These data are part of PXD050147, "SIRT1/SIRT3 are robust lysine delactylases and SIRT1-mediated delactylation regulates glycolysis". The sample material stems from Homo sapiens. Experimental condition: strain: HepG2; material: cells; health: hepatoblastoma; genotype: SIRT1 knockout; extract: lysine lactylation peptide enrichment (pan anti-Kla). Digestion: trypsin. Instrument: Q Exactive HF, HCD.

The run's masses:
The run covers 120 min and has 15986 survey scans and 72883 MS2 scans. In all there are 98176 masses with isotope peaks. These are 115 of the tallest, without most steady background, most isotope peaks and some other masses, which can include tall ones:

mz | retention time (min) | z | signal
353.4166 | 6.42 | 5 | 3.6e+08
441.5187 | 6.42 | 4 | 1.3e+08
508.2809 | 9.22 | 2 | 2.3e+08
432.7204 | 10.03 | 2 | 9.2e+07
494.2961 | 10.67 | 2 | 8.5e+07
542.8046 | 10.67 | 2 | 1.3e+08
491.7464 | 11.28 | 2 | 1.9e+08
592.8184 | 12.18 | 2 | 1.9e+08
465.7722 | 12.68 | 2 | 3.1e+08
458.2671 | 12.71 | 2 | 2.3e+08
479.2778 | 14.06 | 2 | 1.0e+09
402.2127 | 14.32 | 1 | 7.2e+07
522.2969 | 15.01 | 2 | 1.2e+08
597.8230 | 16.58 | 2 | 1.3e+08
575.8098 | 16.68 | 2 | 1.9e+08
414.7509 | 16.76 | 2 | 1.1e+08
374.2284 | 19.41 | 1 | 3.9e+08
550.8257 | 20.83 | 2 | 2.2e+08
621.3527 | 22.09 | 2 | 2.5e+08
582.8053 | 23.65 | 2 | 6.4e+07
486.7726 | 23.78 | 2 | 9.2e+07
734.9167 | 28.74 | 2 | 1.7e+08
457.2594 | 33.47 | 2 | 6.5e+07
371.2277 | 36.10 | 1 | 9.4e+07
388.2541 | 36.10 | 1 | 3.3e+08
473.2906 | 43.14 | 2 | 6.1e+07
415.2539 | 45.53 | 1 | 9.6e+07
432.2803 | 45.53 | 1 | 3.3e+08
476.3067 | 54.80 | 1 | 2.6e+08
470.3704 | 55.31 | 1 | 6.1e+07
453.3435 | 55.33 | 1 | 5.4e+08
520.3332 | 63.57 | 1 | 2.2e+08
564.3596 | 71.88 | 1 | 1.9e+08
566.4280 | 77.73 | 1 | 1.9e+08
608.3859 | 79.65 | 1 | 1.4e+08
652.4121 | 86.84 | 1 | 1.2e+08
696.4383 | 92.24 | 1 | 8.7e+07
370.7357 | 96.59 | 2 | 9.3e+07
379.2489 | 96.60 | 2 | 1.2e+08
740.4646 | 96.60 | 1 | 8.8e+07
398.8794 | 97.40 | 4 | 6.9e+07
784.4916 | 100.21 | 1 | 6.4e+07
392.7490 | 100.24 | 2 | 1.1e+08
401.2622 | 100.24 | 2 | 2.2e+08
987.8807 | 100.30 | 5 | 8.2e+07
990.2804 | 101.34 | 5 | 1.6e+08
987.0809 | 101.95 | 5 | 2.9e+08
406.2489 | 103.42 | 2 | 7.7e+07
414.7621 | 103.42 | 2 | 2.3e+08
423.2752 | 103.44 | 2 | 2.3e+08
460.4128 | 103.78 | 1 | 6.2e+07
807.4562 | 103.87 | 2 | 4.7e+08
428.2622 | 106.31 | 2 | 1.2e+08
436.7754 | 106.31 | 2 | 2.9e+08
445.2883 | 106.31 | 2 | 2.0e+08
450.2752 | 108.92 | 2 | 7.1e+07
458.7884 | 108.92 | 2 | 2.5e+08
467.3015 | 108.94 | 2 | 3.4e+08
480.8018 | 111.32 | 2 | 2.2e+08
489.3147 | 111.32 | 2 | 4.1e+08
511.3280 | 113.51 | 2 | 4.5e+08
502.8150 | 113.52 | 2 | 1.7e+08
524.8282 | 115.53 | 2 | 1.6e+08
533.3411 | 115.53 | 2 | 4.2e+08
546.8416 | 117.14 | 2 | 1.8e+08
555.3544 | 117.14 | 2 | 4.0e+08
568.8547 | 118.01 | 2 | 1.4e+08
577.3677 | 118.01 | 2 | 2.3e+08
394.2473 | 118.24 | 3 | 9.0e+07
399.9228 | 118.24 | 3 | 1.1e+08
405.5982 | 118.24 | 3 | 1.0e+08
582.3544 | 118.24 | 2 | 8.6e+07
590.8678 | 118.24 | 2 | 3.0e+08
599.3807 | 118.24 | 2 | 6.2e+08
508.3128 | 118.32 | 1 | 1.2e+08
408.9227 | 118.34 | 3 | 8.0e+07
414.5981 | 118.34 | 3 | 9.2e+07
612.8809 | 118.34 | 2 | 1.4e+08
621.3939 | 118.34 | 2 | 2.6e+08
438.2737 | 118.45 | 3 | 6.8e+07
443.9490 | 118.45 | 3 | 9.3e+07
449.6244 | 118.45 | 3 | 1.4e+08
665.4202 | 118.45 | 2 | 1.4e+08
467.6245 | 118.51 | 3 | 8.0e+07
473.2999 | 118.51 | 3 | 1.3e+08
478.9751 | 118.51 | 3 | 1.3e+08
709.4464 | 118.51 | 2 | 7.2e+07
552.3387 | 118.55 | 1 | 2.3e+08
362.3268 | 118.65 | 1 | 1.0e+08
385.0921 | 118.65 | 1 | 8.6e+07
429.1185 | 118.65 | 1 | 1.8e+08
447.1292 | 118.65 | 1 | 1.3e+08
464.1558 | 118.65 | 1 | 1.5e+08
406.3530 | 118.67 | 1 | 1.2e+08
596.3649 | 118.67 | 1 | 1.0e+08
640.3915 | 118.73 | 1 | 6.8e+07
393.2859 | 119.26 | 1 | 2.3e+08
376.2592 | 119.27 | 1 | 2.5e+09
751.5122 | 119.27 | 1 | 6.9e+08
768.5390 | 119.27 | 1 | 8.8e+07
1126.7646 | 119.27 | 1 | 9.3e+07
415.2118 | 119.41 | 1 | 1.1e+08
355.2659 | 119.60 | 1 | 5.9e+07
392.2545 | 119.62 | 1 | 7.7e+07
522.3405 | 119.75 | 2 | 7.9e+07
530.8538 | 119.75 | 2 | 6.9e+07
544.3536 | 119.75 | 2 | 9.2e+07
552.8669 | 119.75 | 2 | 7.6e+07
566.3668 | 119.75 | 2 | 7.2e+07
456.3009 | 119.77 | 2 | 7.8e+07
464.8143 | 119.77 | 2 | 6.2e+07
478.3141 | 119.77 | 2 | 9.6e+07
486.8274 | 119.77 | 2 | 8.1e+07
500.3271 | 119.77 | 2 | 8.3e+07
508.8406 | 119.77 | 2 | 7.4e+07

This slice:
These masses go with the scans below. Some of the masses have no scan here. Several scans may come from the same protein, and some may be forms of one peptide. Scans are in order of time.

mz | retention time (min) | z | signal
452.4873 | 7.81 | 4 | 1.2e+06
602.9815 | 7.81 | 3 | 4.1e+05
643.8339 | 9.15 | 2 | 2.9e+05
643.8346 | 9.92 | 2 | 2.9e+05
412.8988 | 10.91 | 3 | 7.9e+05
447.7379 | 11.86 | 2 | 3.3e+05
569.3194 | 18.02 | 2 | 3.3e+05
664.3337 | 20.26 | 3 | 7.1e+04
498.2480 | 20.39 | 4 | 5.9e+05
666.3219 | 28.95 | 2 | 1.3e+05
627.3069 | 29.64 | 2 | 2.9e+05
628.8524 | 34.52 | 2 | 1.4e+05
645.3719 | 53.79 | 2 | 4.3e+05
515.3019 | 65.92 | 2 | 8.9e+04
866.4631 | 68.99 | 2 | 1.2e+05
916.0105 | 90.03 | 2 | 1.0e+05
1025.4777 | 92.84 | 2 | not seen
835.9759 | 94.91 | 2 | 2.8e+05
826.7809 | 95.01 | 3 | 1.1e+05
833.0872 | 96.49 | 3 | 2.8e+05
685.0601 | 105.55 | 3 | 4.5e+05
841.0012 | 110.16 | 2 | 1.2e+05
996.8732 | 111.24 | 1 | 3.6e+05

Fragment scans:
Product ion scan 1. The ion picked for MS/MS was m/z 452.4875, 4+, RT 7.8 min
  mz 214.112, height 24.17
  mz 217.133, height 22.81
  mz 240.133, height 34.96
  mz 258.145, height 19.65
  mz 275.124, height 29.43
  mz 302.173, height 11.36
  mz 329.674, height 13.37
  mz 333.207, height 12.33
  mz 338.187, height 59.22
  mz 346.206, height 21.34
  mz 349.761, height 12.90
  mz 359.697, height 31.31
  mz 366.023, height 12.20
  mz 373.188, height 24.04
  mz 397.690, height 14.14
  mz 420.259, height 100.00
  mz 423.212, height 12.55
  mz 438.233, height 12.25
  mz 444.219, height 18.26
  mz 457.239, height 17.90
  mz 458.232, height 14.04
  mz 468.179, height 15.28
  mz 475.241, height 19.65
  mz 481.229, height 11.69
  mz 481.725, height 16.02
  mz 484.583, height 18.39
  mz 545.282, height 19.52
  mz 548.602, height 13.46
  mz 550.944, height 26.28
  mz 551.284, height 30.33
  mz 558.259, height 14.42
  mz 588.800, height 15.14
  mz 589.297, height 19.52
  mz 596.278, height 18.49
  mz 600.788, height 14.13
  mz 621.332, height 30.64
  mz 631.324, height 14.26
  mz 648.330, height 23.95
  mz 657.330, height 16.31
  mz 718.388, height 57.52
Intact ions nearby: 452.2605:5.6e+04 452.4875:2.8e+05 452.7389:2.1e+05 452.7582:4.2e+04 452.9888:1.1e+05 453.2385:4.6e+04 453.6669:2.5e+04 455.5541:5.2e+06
Possible sequences:
1. GVK(lac)HHSGGEKPFQAQK, probability 35%
Labelled peaks:
346.206,y3+
621.332,y5+
718.388,y6+
359.697,y6++
588.800,y11++
657.330,y12++
550.944,y14+++
631.324,b5+
481.229,b9++
545.282,b10++
258.145,y2-NH3+
457.239,y4-NH3+
648.330,y12-H2O++
373.188,int(PFQ)
444.219,int(PFQA)
475.241,int(K(lac)HH)
551.284,y14+++ 13C
589.297,y11++ 13C

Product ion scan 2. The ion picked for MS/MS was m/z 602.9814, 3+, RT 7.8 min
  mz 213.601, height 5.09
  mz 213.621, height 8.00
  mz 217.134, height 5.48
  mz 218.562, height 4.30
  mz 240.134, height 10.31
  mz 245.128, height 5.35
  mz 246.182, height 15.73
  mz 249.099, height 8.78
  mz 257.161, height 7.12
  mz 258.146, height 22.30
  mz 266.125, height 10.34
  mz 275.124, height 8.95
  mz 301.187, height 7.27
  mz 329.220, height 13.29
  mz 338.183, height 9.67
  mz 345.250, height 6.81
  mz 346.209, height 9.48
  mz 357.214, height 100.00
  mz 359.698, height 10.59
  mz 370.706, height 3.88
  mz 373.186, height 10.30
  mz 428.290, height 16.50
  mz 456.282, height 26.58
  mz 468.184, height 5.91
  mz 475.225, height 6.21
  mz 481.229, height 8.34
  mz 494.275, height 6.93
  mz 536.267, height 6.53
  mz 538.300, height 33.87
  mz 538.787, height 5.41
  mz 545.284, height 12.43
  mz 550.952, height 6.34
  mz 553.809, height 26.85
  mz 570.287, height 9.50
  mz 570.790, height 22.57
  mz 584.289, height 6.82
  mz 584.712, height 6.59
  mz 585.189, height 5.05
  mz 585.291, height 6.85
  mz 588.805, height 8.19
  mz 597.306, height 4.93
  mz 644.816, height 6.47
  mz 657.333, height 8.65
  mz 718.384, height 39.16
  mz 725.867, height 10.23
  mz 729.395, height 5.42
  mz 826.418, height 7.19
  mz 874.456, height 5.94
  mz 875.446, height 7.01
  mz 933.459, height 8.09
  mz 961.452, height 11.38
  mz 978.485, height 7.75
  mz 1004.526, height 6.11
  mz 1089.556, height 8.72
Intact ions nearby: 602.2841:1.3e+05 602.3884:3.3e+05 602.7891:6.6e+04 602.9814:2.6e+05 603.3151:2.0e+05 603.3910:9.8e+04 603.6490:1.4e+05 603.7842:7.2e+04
Possible sequences:
1. GVK(lac)HHSGGEKPFQAQK, probability 40%
Labelled peaks:
346.209,y3+
718.384,y6+
359.698,y6++
588.805,y11++
657.333,y12++
725.867,y13++
550.952,y14+++
875.446,y15++
357.214,b3+
494.275,b4+
961.452,b9+
481.229,b9++
1089.556,b10+
545.284,b10++
257.161,y2-H2O+
258.146,y2-NH3+
536.267,b10-H2O++
585.291,b11-NH3++
329.220,a3+
933.459,a9+
597.306,p-NH3+++
217.134,int(PF-CO)
245.128,int(PF)
275.124,int(HH)
338.183,int(K(lac)H)
373.186,int(PFQ)

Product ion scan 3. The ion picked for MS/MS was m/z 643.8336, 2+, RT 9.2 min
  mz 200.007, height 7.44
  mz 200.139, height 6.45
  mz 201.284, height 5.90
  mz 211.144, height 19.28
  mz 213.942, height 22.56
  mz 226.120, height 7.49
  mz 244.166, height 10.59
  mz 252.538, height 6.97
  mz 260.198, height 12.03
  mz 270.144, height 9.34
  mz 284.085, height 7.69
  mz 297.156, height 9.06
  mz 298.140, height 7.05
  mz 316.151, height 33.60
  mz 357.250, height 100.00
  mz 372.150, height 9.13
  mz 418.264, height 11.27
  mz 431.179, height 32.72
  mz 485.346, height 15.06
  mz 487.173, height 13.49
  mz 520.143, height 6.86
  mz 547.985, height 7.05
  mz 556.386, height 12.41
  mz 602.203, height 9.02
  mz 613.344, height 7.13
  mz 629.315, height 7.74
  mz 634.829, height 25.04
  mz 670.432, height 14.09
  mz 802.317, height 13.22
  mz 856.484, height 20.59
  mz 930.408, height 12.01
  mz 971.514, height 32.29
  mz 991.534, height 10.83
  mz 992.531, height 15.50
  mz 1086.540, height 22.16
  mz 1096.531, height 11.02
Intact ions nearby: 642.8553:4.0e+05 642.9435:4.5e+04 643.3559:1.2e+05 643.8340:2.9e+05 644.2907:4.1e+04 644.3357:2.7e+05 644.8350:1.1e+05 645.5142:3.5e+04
Possible sequences:
1. K(lac)DDGENAKPIK, probability 75%
Labelled peaks:
260.198,y2+
357.250,y3+
485.346,y4+
556.386,y5+
670.432,y6+
856.484,y8+
971.514,y9+
1086.540,y10+
316.151,b2+
431.179,b3+
802.317,b7+
930.408,b8+
298.140,b2-H2O+
634.829,p-H2O++
200.139,int(AK)
211.144,int(PI)
372.150,int(GENA)

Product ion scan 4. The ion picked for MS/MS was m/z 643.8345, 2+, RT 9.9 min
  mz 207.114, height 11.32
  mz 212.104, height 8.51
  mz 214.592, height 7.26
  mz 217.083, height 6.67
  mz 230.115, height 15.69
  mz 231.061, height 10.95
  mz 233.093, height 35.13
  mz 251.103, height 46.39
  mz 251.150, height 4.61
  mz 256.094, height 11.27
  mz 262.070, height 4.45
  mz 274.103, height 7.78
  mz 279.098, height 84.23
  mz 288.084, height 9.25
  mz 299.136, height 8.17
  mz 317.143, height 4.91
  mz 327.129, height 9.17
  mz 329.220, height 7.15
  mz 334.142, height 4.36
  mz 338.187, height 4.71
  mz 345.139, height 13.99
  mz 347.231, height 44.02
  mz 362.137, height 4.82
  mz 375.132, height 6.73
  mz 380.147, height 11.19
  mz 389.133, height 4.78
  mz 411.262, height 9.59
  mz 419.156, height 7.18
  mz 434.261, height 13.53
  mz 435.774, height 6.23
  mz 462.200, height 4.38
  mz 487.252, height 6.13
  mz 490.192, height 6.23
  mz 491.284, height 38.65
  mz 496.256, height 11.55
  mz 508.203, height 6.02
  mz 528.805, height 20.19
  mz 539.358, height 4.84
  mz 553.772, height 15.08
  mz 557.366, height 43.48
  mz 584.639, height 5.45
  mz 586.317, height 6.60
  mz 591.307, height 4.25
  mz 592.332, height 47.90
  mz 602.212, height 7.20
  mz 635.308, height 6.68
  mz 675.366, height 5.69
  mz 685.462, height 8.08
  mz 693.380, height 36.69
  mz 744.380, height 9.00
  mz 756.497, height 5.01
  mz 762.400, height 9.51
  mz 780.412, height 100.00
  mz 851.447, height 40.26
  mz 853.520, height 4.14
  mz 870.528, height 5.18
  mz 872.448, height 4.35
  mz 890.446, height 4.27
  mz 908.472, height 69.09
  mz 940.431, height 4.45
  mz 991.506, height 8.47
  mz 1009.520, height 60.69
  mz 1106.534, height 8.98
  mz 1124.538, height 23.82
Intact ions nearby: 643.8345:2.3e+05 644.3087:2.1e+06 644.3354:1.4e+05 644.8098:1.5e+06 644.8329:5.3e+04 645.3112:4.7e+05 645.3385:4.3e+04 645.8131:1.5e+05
Possible sequences:
1. DDGENAKPIK(lac)K, probability 75%
Labelled peaks:
347.231,y2+
557.366,y4+
685.462,y5+
756.497,y6+
870.528,y7+
435.774,y7++
528.805,y9++
586.317,y10++
231.061,b2+
288.084,b3+
602.212,b6+
940.431,b9+
329.220,y2-H2O+
539.358,y4-H2O+
853.520,y7-NH3+
491.284,y8-H2O++
462.200,b9-NH3++
635.308,p-NH3++
411.262,int(PIK(lac))

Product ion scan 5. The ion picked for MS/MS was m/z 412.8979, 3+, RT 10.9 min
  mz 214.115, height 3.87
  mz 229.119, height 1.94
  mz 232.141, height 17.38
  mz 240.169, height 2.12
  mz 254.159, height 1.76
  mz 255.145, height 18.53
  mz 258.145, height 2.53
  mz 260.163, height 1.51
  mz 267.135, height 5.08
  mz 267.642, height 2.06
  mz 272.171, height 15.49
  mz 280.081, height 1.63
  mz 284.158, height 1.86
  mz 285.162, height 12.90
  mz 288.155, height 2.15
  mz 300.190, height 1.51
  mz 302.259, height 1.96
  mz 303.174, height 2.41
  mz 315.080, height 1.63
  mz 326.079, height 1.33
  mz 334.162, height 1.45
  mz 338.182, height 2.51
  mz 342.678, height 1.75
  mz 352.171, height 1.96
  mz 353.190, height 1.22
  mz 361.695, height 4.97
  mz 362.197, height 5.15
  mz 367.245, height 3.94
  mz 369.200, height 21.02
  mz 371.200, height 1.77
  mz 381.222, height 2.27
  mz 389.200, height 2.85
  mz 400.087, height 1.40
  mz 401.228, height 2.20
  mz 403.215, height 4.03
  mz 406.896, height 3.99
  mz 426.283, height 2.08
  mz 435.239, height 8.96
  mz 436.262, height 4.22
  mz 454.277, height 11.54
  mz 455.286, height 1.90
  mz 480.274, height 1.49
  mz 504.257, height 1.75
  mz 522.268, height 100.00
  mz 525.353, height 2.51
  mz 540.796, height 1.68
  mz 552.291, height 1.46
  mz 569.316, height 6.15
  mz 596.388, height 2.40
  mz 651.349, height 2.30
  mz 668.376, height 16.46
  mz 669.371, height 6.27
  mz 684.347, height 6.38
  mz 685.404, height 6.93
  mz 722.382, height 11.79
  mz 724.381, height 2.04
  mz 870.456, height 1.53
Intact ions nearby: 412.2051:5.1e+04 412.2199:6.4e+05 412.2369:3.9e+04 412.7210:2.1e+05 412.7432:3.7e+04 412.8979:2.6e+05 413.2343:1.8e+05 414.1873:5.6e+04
Possible sequences:
1. RPLSVDK(lac)HGR, probability 90%
Labelled peaks:
232.141,y2+
369.200,y3+
569.316,y4+
285.162,y4++
684.347,y5+
342.678,y5++
870.456,y7+
540.796,y9++
254.159,b2+
367.245,b3+
454.277,b4+
668.376,b6+
352.171,y3-NH3+
552.291,y4-NH3+
334.162,y5-NH3++
436.262,b4-H2O+
651.349,b6-NH3+
426.283,a4+
406.896,p-H2O+++

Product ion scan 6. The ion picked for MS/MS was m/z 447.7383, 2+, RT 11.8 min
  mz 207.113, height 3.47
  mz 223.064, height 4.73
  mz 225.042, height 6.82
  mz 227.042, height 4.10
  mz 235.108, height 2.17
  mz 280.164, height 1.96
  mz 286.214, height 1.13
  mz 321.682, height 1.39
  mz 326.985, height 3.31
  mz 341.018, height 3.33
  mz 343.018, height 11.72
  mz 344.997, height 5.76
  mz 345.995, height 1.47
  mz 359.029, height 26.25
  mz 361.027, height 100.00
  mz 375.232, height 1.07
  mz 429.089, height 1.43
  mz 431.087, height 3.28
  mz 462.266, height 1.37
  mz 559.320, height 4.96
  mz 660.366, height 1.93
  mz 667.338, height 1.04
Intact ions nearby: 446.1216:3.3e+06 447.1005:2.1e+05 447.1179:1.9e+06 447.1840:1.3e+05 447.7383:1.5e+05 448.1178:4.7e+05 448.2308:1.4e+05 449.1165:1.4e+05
Possible sequences:
1. AYTPSK(lac)R, probability 40%
Labelled peaks:
375.232,y2+
462.266,y3+
559.320,y4+
280.164,y4++
660.366,y5+
235.108,b2+
321.682,y5-H2O++
207.113,a2+

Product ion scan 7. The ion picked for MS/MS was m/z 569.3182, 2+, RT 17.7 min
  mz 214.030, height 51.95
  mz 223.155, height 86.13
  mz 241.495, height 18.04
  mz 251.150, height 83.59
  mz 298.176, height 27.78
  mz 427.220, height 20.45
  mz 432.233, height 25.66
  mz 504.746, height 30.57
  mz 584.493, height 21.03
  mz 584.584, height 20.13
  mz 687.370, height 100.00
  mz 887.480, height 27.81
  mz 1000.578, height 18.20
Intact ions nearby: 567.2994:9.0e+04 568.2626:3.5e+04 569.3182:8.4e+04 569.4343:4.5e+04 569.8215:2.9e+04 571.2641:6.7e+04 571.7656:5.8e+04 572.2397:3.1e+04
Possible sequences:
1. HLTVPK(lac)ENK, probability 35%
Labelled peaks:
687.370,y5+
887.480,y7+
1000.578,y8+
251.150,b2+
223.155,a2+
298.176,int(PK(lac))
427.220,int(PK(lac)E)

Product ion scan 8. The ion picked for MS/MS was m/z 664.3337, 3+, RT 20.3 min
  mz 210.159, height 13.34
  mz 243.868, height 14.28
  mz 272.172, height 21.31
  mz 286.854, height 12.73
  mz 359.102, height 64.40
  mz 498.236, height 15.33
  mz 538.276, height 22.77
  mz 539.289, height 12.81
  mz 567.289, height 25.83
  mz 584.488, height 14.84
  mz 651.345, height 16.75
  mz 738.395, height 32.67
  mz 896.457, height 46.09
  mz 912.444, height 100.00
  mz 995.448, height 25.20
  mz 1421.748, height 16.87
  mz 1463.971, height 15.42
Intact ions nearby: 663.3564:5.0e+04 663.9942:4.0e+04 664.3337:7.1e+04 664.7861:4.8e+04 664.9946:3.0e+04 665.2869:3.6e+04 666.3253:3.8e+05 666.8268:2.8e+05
Possible sequences:
1. K(lac)THQPSDEVGTSIEHPR at M+1, probability 40%
Labelled peaks:
272.172,y2+
538.276,y4+
651.345,y5+
738.395,y6+
896.457,y8+
567.289,b4+
995.448,b8+

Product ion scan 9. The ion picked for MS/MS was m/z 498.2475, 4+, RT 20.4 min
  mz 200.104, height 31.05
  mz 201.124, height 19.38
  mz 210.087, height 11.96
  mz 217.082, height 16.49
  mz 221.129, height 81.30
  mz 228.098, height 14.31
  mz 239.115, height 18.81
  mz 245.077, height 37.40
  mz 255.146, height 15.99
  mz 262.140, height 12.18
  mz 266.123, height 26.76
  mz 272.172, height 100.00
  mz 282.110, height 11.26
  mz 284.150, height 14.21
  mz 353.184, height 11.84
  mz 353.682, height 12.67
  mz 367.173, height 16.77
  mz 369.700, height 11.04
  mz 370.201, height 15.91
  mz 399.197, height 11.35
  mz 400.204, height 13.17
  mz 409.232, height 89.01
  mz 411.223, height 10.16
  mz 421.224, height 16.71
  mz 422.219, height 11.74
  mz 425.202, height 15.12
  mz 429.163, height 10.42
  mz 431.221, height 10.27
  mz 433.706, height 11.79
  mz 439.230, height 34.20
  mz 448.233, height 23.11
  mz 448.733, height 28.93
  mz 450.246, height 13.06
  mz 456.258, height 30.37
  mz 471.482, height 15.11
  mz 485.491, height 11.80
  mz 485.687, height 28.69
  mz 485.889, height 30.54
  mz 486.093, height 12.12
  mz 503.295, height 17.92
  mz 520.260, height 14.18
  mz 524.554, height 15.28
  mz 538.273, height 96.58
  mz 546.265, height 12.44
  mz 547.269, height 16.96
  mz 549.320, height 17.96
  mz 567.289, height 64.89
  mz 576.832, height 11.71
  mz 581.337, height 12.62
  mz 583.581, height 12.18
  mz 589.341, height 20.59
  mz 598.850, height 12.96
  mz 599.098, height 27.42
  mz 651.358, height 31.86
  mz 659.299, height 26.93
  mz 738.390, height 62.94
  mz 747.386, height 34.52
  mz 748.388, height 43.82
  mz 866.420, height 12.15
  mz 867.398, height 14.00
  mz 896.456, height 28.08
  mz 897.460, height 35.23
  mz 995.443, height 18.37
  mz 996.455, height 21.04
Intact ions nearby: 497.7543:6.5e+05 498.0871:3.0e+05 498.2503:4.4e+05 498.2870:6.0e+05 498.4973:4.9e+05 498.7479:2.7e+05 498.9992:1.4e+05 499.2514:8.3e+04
Possible sequences:
1. K(lac)THQPSDEVGTSIEHPR, probability 75%
Labelled peaks:
272.172,y2+
409.232,y3+
538.273,y4+
651.358,y5+
738.390,y6+
369.700,y6++
896.456,y8+
448.733,y8++
439.230,b3+
567.289,b4+
284.150,b4++
433.706,b7++
995.443,b8+
255.146,y2-NH3+
520.260,y4-H2O+
421.224,b3-H2O+
201.124,int(SI)
217.082,int(DE-CO)
239.115,int(TH)
245.077,int(DE)
266.123,int(HQ)
367.173,int(THQ)
429.163,int(PSDE)
996.455,b8+ 13C

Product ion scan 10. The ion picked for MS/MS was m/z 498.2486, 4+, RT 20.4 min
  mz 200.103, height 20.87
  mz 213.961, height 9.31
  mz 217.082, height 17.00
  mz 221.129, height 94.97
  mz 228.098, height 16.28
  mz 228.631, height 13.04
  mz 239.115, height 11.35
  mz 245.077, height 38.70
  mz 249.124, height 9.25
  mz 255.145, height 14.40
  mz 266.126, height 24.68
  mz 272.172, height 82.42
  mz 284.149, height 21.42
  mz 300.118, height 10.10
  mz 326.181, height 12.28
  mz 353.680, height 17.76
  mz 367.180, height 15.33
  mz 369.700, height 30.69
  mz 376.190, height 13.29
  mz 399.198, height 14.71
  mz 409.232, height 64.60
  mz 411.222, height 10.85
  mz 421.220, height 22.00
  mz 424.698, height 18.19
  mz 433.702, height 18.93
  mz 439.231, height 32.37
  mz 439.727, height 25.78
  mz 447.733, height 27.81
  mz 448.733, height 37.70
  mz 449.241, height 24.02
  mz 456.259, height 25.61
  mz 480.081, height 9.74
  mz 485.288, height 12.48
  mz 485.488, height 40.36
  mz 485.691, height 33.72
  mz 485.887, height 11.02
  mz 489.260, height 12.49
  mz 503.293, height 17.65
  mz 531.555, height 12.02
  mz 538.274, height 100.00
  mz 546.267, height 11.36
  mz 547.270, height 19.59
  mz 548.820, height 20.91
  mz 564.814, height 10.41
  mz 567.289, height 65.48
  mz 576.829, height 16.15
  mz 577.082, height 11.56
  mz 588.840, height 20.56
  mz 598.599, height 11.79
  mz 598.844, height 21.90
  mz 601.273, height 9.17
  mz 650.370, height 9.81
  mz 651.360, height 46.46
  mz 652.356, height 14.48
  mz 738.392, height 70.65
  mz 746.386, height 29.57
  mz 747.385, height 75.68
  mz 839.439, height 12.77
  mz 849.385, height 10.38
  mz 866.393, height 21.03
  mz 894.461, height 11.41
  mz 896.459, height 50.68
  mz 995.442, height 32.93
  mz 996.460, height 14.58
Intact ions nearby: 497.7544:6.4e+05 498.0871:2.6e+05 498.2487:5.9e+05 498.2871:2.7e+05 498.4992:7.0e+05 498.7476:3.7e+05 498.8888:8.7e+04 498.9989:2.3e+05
Possible sequences:
1. K(lac)THQPSDEVGTSIEHPR, probability 75%
Labelled peaks:
272.172,y2+
409.232,y3+
538.274,y4+
651.360,y5+
326.181,y5++
738.392,y6+
369.700,y6++
839.439,y7+
896.459,y8+
448.733,y8++
439.231,b3+
567.289,b4+
284.149,b4++
376.190,b6++
866.393,b7+
433.702,b7++
995.442,b8+
255.145,y2-NH3+
411.222,y7-H2O++
439.727,y8-H2O++
489.260,y9-H2O++
421.220,b3-H2O+
849.385,b7-NH3+
424.698,b7-H2O++
217.082,int(DE-CO)
239.115,int(TH)
245.077,int(DE)
266.126,int(HQ)
300.118,int(PSD)

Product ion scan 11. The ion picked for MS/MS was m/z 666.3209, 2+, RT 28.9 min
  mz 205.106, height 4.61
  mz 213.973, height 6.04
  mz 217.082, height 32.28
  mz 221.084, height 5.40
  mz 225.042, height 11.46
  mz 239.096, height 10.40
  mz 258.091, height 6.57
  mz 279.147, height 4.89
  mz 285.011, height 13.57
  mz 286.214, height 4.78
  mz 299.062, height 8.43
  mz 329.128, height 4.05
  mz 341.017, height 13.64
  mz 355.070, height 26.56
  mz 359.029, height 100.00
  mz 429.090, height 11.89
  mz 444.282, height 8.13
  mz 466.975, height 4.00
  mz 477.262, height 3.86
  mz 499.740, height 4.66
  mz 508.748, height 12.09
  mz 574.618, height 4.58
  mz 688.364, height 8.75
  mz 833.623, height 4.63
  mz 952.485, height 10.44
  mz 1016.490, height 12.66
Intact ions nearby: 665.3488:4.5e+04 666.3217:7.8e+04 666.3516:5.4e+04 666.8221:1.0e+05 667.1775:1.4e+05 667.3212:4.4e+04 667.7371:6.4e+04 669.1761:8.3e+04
Possible sequences:
1. SEVPC(cam)APM(ox)PK(lac)K, probability 35%
Labelled peaks:
444.282,y3+
688.364,y5+
1016.490,y8+
508.748,y8++
217.082,b2+
329.128,int(PC(cam)A)

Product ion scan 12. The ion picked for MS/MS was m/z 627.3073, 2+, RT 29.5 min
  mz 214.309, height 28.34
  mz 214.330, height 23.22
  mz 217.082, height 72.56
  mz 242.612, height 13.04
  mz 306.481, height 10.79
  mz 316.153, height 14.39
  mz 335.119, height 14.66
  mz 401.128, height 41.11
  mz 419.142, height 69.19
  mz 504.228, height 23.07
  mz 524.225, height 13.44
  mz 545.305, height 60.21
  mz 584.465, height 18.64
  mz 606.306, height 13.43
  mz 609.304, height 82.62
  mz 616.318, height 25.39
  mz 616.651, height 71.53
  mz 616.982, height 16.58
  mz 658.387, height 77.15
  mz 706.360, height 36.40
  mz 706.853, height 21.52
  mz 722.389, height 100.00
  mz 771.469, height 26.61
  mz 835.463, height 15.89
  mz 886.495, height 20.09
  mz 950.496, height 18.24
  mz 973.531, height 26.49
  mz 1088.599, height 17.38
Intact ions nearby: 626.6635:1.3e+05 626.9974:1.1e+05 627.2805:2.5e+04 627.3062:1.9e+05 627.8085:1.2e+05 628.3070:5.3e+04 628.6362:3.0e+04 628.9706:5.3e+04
Possible sequences:
1. TDSDIISK(lac)M(ox)R, probability 90%
Labelled peaks:
609.304,y4+
722.389,y5+
950.496,y7+
217.082,b2+
419.142,b4+
545.305,y4-CH4SO+
658.387,y5-CH4SO+
771.469,y6-CH4SO+
886.495,y7-CH4SO+
973.531,y8-CH4SO+
401.128,b4-H2O+
316.153,int(SDI)

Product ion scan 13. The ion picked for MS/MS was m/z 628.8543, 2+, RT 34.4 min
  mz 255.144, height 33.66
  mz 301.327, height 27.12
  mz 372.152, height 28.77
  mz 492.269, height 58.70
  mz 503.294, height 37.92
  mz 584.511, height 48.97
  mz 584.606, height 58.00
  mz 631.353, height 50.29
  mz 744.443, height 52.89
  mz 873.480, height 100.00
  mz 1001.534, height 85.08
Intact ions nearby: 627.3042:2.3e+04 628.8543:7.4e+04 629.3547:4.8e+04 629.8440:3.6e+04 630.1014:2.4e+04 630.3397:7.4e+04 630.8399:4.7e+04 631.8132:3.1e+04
Possible sequences:
1. AAIQELQQK(lac)R, probability 90%
Labelled peaks:
503.294,y3+
631.353,y4+
744.443,y5+
873.480,y6+
1001.534,y7+
492.269,y7-H2O++

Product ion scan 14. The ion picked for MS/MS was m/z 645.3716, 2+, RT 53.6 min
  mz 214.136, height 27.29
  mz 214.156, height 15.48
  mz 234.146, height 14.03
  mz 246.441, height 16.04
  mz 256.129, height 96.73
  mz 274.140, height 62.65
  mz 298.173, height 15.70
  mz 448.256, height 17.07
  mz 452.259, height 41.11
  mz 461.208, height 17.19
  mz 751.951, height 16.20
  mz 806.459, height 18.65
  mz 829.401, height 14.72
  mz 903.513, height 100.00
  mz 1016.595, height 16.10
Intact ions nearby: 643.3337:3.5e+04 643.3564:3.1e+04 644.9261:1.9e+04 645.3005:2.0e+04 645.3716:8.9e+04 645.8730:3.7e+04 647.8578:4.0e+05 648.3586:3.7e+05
Possible sequences:
1. SSVLPK(lac)ASTLSK, probability 40%
Labelled peaks:
234.146,y2+
806.459,y7+
903.513,y8+
452.259,y8++
1016.595,y9+
274.140,b3+
256.129,b3-H2O+
298.173,int(PK(lac))

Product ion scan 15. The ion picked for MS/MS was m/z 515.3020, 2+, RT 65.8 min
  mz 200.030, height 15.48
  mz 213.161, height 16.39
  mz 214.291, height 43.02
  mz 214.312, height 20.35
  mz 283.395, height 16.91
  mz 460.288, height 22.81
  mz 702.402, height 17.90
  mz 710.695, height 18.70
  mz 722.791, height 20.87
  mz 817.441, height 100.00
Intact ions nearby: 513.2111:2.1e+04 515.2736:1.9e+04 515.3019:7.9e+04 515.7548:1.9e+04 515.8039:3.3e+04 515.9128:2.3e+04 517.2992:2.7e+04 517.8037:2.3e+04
Possible sequences:
1. VLDELTLAR, probability 80%
Labelled peaks:
460.288,y4+
702.402,y6+
817.441,y7+
213.161,b2+

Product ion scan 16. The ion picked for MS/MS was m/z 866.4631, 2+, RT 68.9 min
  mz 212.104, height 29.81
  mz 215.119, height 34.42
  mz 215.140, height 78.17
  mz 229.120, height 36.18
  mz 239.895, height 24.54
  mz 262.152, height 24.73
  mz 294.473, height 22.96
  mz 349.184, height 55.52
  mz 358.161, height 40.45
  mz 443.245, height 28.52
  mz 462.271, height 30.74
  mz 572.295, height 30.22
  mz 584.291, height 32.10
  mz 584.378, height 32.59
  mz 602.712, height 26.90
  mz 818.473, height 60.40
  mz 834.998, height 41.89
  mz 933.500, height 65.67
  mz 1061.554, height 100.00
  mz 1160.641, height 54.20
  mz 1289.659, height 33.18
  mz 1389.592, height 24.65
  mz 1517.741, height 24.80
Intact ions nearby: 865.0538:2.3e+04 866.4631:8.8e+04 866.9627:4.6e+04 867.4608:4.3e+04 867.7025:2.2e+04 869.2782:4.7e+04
Possible sequences:
1. TIVEEVQDGK(lac)VISSR, probability 75%
Labelled peaks:
262.152,y2+
349.184,y3+
462.271,y4+
818.473,y7+
933.500,y8+
1061.554,y9+
1160.641,y10+
1289.659,y11+
215.140,b2+
443.245,b4+
572.295,b5+
229.120,int(VE)
358.161,int(VEE)

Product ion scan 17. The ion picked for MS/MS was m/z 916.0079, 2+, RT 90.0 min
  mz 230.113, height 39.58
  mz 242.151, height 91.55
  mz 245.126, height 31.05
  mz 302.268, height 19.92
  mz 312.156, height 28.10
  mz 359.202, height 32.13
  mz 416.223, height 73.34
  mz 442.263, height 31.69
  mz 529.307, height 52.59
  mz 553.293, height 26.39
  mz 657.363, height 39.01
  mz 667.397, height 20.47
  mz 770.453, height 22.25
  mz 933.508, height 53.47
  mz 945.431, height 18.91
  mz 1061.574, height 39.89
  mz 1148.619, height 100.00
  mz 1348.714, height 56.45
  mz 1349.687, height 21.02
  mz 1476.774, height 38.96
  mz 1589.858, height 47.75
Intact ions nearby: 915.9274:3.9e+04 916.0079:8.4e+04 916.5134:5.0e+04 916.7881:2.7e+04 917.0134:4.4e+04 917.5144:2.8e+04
Possible sequences:
1. LQLQK(lac)SQYLQLGPSR, probability 90%
Labelled peaks:
359.202,y3+
416.223,y4+
529.307,y5+
657.363,y6+
933.508,y8+
1348.714,y11+
1476.774,y12+
1589.858,y13+
242.151,b2+
245.126,y2-NH3+
442.263,int(LQK(lac))

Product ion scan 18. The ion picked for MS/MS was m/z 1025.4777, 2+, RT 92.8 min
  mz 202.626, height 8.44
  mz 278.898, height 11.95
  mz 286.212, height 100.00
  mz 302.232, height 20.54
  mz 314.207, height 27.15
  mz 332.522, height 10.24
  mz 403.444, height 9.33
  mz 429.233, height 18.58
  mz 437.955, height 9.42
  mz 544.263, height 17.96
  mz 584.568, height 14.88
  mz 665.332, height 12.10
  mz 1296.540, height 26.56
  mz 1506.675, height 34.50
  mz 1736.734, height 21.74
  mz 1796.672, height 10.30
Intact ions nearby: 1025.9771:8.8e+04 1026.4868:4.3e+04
Possible sequences:
1. K(lac)IDDPIDEEEEFEELK, probability 40%
Labelled peaks:
1296.540,y10+
1506.675,y12+
1736.734,y14+
314.207,b2+
429.233,b3+
544.263,b4+
286.212,a2+

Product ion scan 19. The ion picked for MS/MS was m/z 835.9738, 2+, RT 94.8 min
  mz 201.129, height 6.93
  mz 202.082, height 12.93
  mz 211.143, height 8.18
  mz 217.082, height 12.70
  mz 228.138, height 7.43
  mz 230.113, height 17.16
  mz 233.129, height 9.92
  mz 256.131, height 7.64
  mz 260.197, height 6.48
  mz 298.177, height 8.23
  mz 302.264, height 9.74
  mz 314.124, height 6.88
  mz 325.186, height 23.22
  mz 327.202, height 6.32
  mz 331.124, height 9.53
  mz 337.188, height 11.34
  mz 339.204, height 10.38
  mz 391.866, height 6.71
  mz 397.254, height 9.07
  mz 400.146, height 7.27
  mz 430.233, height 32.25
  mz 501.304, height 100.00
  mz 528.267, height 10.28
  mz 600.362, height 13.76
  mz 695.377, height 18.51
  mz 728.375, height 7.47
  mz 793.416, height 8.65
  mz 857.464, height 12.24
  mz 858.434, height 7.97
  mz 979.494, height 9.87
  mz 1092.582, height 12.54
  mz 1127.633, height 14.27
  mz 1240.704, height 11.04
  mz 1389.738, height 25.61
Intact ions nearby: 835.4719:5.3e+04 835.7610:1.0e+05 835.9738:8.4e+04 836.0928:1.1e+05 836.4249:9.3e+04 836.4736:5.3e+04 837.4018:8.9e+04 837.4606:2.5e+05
Possible sequences:
1. TQK(lac)LDADLLVPASVK at M+1, probability 40%
Labelled peaks:
501.304,y5+
600.362,y6+
1127.633,y11+
1240.704,y12+
230.113,b2+
430.233,b3+
256.131,int(PAS)

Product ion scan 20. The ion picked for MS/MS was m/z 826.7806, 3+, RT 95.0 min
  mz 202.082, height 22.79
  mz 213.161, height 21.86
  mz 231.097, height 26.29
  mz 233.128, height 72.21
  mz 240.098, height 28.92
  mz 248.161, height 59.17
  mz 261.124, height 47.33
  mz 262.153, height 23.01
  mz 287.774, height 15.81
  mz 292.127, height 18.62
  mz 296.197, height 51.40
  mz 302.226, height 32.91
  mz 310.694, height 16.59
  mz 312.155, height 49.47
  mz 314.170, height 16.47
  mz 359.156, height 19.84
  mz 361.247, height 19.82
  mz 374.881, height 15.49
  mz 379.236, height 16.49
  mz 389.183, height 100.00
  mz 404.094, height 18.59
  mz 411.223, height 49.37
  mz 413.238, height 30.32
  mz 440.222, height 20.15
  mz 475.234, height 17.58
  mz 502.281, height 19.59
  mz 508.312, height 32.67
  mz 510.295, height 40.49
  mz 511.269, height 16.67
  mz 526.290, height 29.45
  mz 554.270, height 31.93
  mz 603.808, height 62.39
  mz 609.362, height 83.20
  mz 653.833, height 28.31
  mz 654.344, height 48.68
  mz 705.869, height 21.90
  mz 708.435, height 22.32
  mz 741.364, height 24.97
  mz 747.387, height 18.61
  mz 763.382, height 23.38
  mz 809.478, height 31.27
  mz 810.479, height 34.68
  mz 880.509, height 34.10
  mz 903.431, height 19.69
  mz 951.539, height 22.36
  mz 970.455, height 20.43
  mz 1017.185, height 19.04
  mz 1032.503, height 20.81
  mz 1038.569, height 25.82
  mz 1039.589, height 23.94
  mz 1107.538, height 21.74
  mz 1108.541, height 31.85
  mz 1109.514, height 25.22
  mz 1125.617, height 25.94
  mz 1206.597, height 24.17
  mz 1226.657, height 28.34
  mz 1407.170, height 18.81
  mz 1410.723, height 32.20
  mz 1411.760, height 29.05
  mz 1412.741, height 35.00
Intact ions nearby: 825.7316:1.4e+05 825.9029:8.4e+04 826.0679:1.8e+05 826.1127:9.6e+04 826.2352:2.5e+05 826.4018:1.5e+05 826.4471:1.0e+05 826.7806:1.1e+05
Possible sequences:
1. VVVDPVVTEQPSTSSAAK(lac)TFITK at M+2, probability 90%
Labelled peaks:
248.161,y2+
361.247,y3+
508.312,y4+
880.509,y7+
951.539,y8+
1038.569,y9+
1125.617,y10+
1226.657,y11+
1410.723,y13+
705.869,y13++
413.238,b4+
510.295,b5+
609.362,b6+
708.435,b7+
809.478,b8+
296.197,int(PVV)
312.155,int(VDP)
314.170,int(VVD)
359.156,int(TEQ)
411.223,int(VVDP)
526.290,int(PVVTE)
654.344,int(PVVTEQ)
810.479,b8+ 13C

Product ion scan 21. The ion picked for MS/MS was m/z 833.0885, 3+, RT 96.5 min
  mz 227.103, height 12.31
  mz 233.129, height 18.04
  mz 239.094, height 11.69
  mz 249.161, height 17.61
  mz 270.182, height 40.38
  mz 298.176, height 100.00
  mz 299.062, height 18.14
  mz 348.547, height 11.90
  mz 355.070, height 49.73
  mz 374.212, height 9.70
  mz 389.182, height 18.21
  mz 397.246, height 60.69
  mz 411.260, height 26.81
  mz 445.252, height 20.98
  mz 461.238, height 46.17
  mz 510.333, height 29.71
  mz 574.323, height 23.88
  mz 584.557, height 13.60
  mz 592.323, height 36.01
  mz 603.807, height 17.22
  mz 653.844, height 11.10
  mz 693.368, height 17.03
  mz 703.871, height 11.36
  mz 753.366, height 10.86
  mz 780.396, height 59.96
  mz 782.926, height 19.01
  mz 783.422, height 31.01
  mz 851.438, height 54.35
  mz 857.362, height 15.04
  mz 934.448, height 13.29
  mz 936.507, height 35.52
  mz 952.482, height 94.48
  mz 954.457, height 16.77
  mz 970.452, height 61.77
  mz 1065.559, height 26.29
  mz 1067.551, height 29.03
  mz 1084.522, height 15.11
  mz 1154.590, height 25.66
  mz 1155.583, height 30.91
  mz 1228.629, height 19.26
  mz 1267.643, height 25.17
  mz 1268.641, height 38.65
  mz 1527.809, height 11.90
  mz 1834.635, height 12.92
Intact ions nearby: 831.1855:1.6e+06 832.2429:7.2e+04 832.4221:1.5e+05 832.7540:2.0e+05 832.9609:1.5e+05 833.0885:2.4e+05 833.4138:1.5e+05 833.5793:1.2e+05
Possible sequences:
1. AGPEGTSQEIPK(lac)YITASTFAQAR at M+2, probability 90%
Labelled peaks:
374.212,y3+
445.252,y4+
592.323,y5+
693.368,y6+
780.396,y7+
851.438,y8+
952.482,y9+
1065.559,y10+
1228.629,y11+
857.362,b9+
970.452,b10+
411.260,int(IPK(lac))
461.238,int(PK(lac)Y)
574.323,int(IPK(lac)Y)

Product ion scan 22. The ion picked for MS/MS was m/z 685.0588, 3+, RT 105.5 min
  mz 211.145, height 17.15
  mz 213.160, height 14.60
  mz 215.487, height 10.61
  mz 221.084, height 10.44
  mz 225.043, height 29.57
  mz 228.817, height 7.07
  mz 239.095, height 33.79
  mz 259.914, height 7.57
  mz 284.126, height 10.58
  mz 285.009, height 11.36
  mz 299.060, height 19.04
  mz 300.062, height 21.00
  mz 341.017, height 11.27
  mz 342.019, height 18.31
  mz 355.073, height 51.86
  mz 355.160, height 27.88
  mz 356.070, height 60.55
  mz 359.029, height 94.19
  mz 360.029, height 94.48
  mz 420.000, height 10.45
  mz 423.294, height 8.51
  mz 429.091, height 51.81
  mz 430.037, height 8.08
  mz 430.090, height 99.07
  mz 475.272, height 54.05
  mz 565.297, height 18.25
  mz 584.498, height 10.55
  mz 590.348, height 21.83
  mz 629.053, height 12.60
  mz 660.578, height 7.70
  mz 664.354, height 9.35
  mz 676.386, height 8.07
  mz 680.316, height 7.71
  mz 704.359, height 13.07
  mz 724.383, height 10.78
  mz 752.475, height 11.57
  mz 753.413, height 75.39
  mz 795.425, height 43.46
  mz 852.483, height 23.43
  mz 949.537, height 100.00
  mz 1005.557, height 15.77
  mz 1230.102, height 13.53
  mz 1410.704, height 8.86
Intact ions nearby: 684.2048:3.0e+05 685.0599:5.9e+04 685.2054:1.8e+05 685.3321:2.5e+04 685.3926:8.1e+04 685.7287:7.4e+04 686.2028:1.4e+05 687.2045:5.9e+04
Possible sequences:
1. LVLDPGEAPLVPVYSGK(lac)VK, probability 35%
Labelled peaks:
590.348,y5+
753.413,y6+
852.483,y7+
949.537,y8+
475.272,y8++
213.160,b2+
724.383,b7+
795.425,b8+
1005.557,b10+
284.126,int(PGE)
355.160,int(PGEA)
565.297,int(PGEAPL)
704.359,int(PVYSGK(lac))

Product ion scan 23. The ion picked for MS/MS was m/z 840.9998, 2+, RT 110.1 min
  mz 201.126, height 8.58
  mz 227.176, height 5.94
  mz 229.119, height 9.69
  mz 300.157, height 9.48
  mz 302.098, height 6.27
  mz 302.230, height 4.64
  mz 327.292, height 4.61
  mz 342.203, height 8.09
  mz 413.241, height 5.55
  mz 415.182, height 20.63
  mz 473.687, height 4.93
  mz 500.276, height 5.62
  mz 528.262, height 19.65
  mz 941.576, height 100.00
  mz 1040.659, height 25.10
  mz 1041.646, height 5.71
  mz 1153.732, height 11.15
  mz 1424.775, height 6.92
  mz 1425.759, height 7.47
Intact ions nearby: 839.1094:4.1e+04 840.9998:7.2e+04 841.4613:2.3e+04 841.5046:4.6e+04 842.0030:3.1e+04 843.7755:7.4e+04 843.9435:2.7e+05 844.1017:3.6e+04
Possible sequences:
1. LDADLLVPASVK(lac)VLR, probability 35%
Labelled peaks:
941.576,y8+
1040.659,y9+
1153.732,y10+
229.119,b2+
300.157,b3+
415.182,b4+
528.262,b5+
201.126,a2+
227.176,int(LL)
302.098,int(DAD)
342.203,int(DLL)
413.241,int(ADLL)

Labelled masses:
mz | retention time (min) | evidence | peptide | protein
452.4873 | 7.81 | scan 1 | GVK(lac)HHSGGEKPFQAQK (only a guess) | POP1, if the peptide is right
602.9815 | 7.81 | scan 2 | GVK(lac)HHSGGEKPFQAQK (only a guess) | POP1, if the peptide is right
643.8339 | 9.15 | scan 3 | K(lac)DDGENAKPIK (uncertain) | POP1, if the peptide is right
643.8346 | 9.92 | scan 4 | DDGENAKPIK(lac)K (uncertain) | POP1, if the peptide is right
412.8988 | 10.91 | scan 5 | RPLSVDK(lac)HGR | CRTC1
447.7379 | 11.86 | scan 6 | AYTPSK(lac)R (only a guess) | PHIP, if the peptide is right
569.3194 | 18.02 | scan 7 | HLTVPK(lac)ENK (only a guess) | PHIP, if the peptide is right
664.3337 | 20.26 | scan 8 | K(lac)THQPSDEVGTSIEHPR at M+1 (only a guess) | POP1, if the peptide is right
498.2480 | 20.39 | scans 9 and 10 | K(lac)THQPSDEVGTSIEHPR (uncertain) | POP1, if the peptide is right
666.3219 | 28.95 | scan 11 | SEVPC(cam)APM(ox)PK(lac)K (only a guess) | POP1, if the peptide is right
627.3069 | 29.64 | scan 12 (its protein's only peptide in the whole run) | TDSDIISK(lac)M(ox)R | SNRPB2 (rests on one peptide)
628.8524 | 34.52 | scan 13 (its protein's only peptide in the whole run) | AAIQELQQK(lac)R | CEP131 (rests on one peptide)
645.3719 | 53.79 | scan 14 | SSVLPK(lac)ASTLSK (only a guess) | PHIP, if the peptide is right
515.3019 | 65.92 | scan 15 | VLDELTLAR (uncertain) | KRT17 (or a close relative), a contaminant, if the peptide is right
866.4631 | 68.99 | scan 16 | TIVEEVQDGK(lac)VISSR (uncertain) | KRT17 (or a close relative), a contaminant, if the peptide is right
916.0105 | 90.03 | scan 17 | LQLQK(lac)SQYLQLGPSR | CRTC1
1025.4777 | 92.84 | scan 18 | K(lac)IDDPIDEEEEFEELK (only a guess) | PHIP, if the peptide is right
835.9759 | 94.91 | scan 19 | TQK(lac)LDADLLVPASVK at M+1 (only a guess) | PHIP, if the peptide is right
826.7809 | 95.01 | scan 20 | VVVDPVVTEQPSTSSAAK(lac)TFITK at M+2 | PHIP
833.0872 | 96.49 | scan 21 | AGPEGTSQEIPK(lac)YITASTFAQAR at M+2 | POP1
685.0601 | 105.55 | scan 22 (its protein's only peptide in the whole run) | LVLDPGEAPLVPVYSGK(lac)VK (only a guess) | NFATC2IP, if the peptide is right (rests on one peptide)
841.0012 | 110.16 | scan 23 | LDADLLVPASVK(lac)VLR (only a guess) | PHIP, if the peptide is right
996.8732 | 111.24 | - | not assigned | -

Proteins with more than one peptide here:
- Scans 5 and 17: 2 peptides of CREB-regulated transcription coactivator 1 (CRTC1, Q6UUV9). These scans cover residues 43-57 and 117-126 of its 634 residues.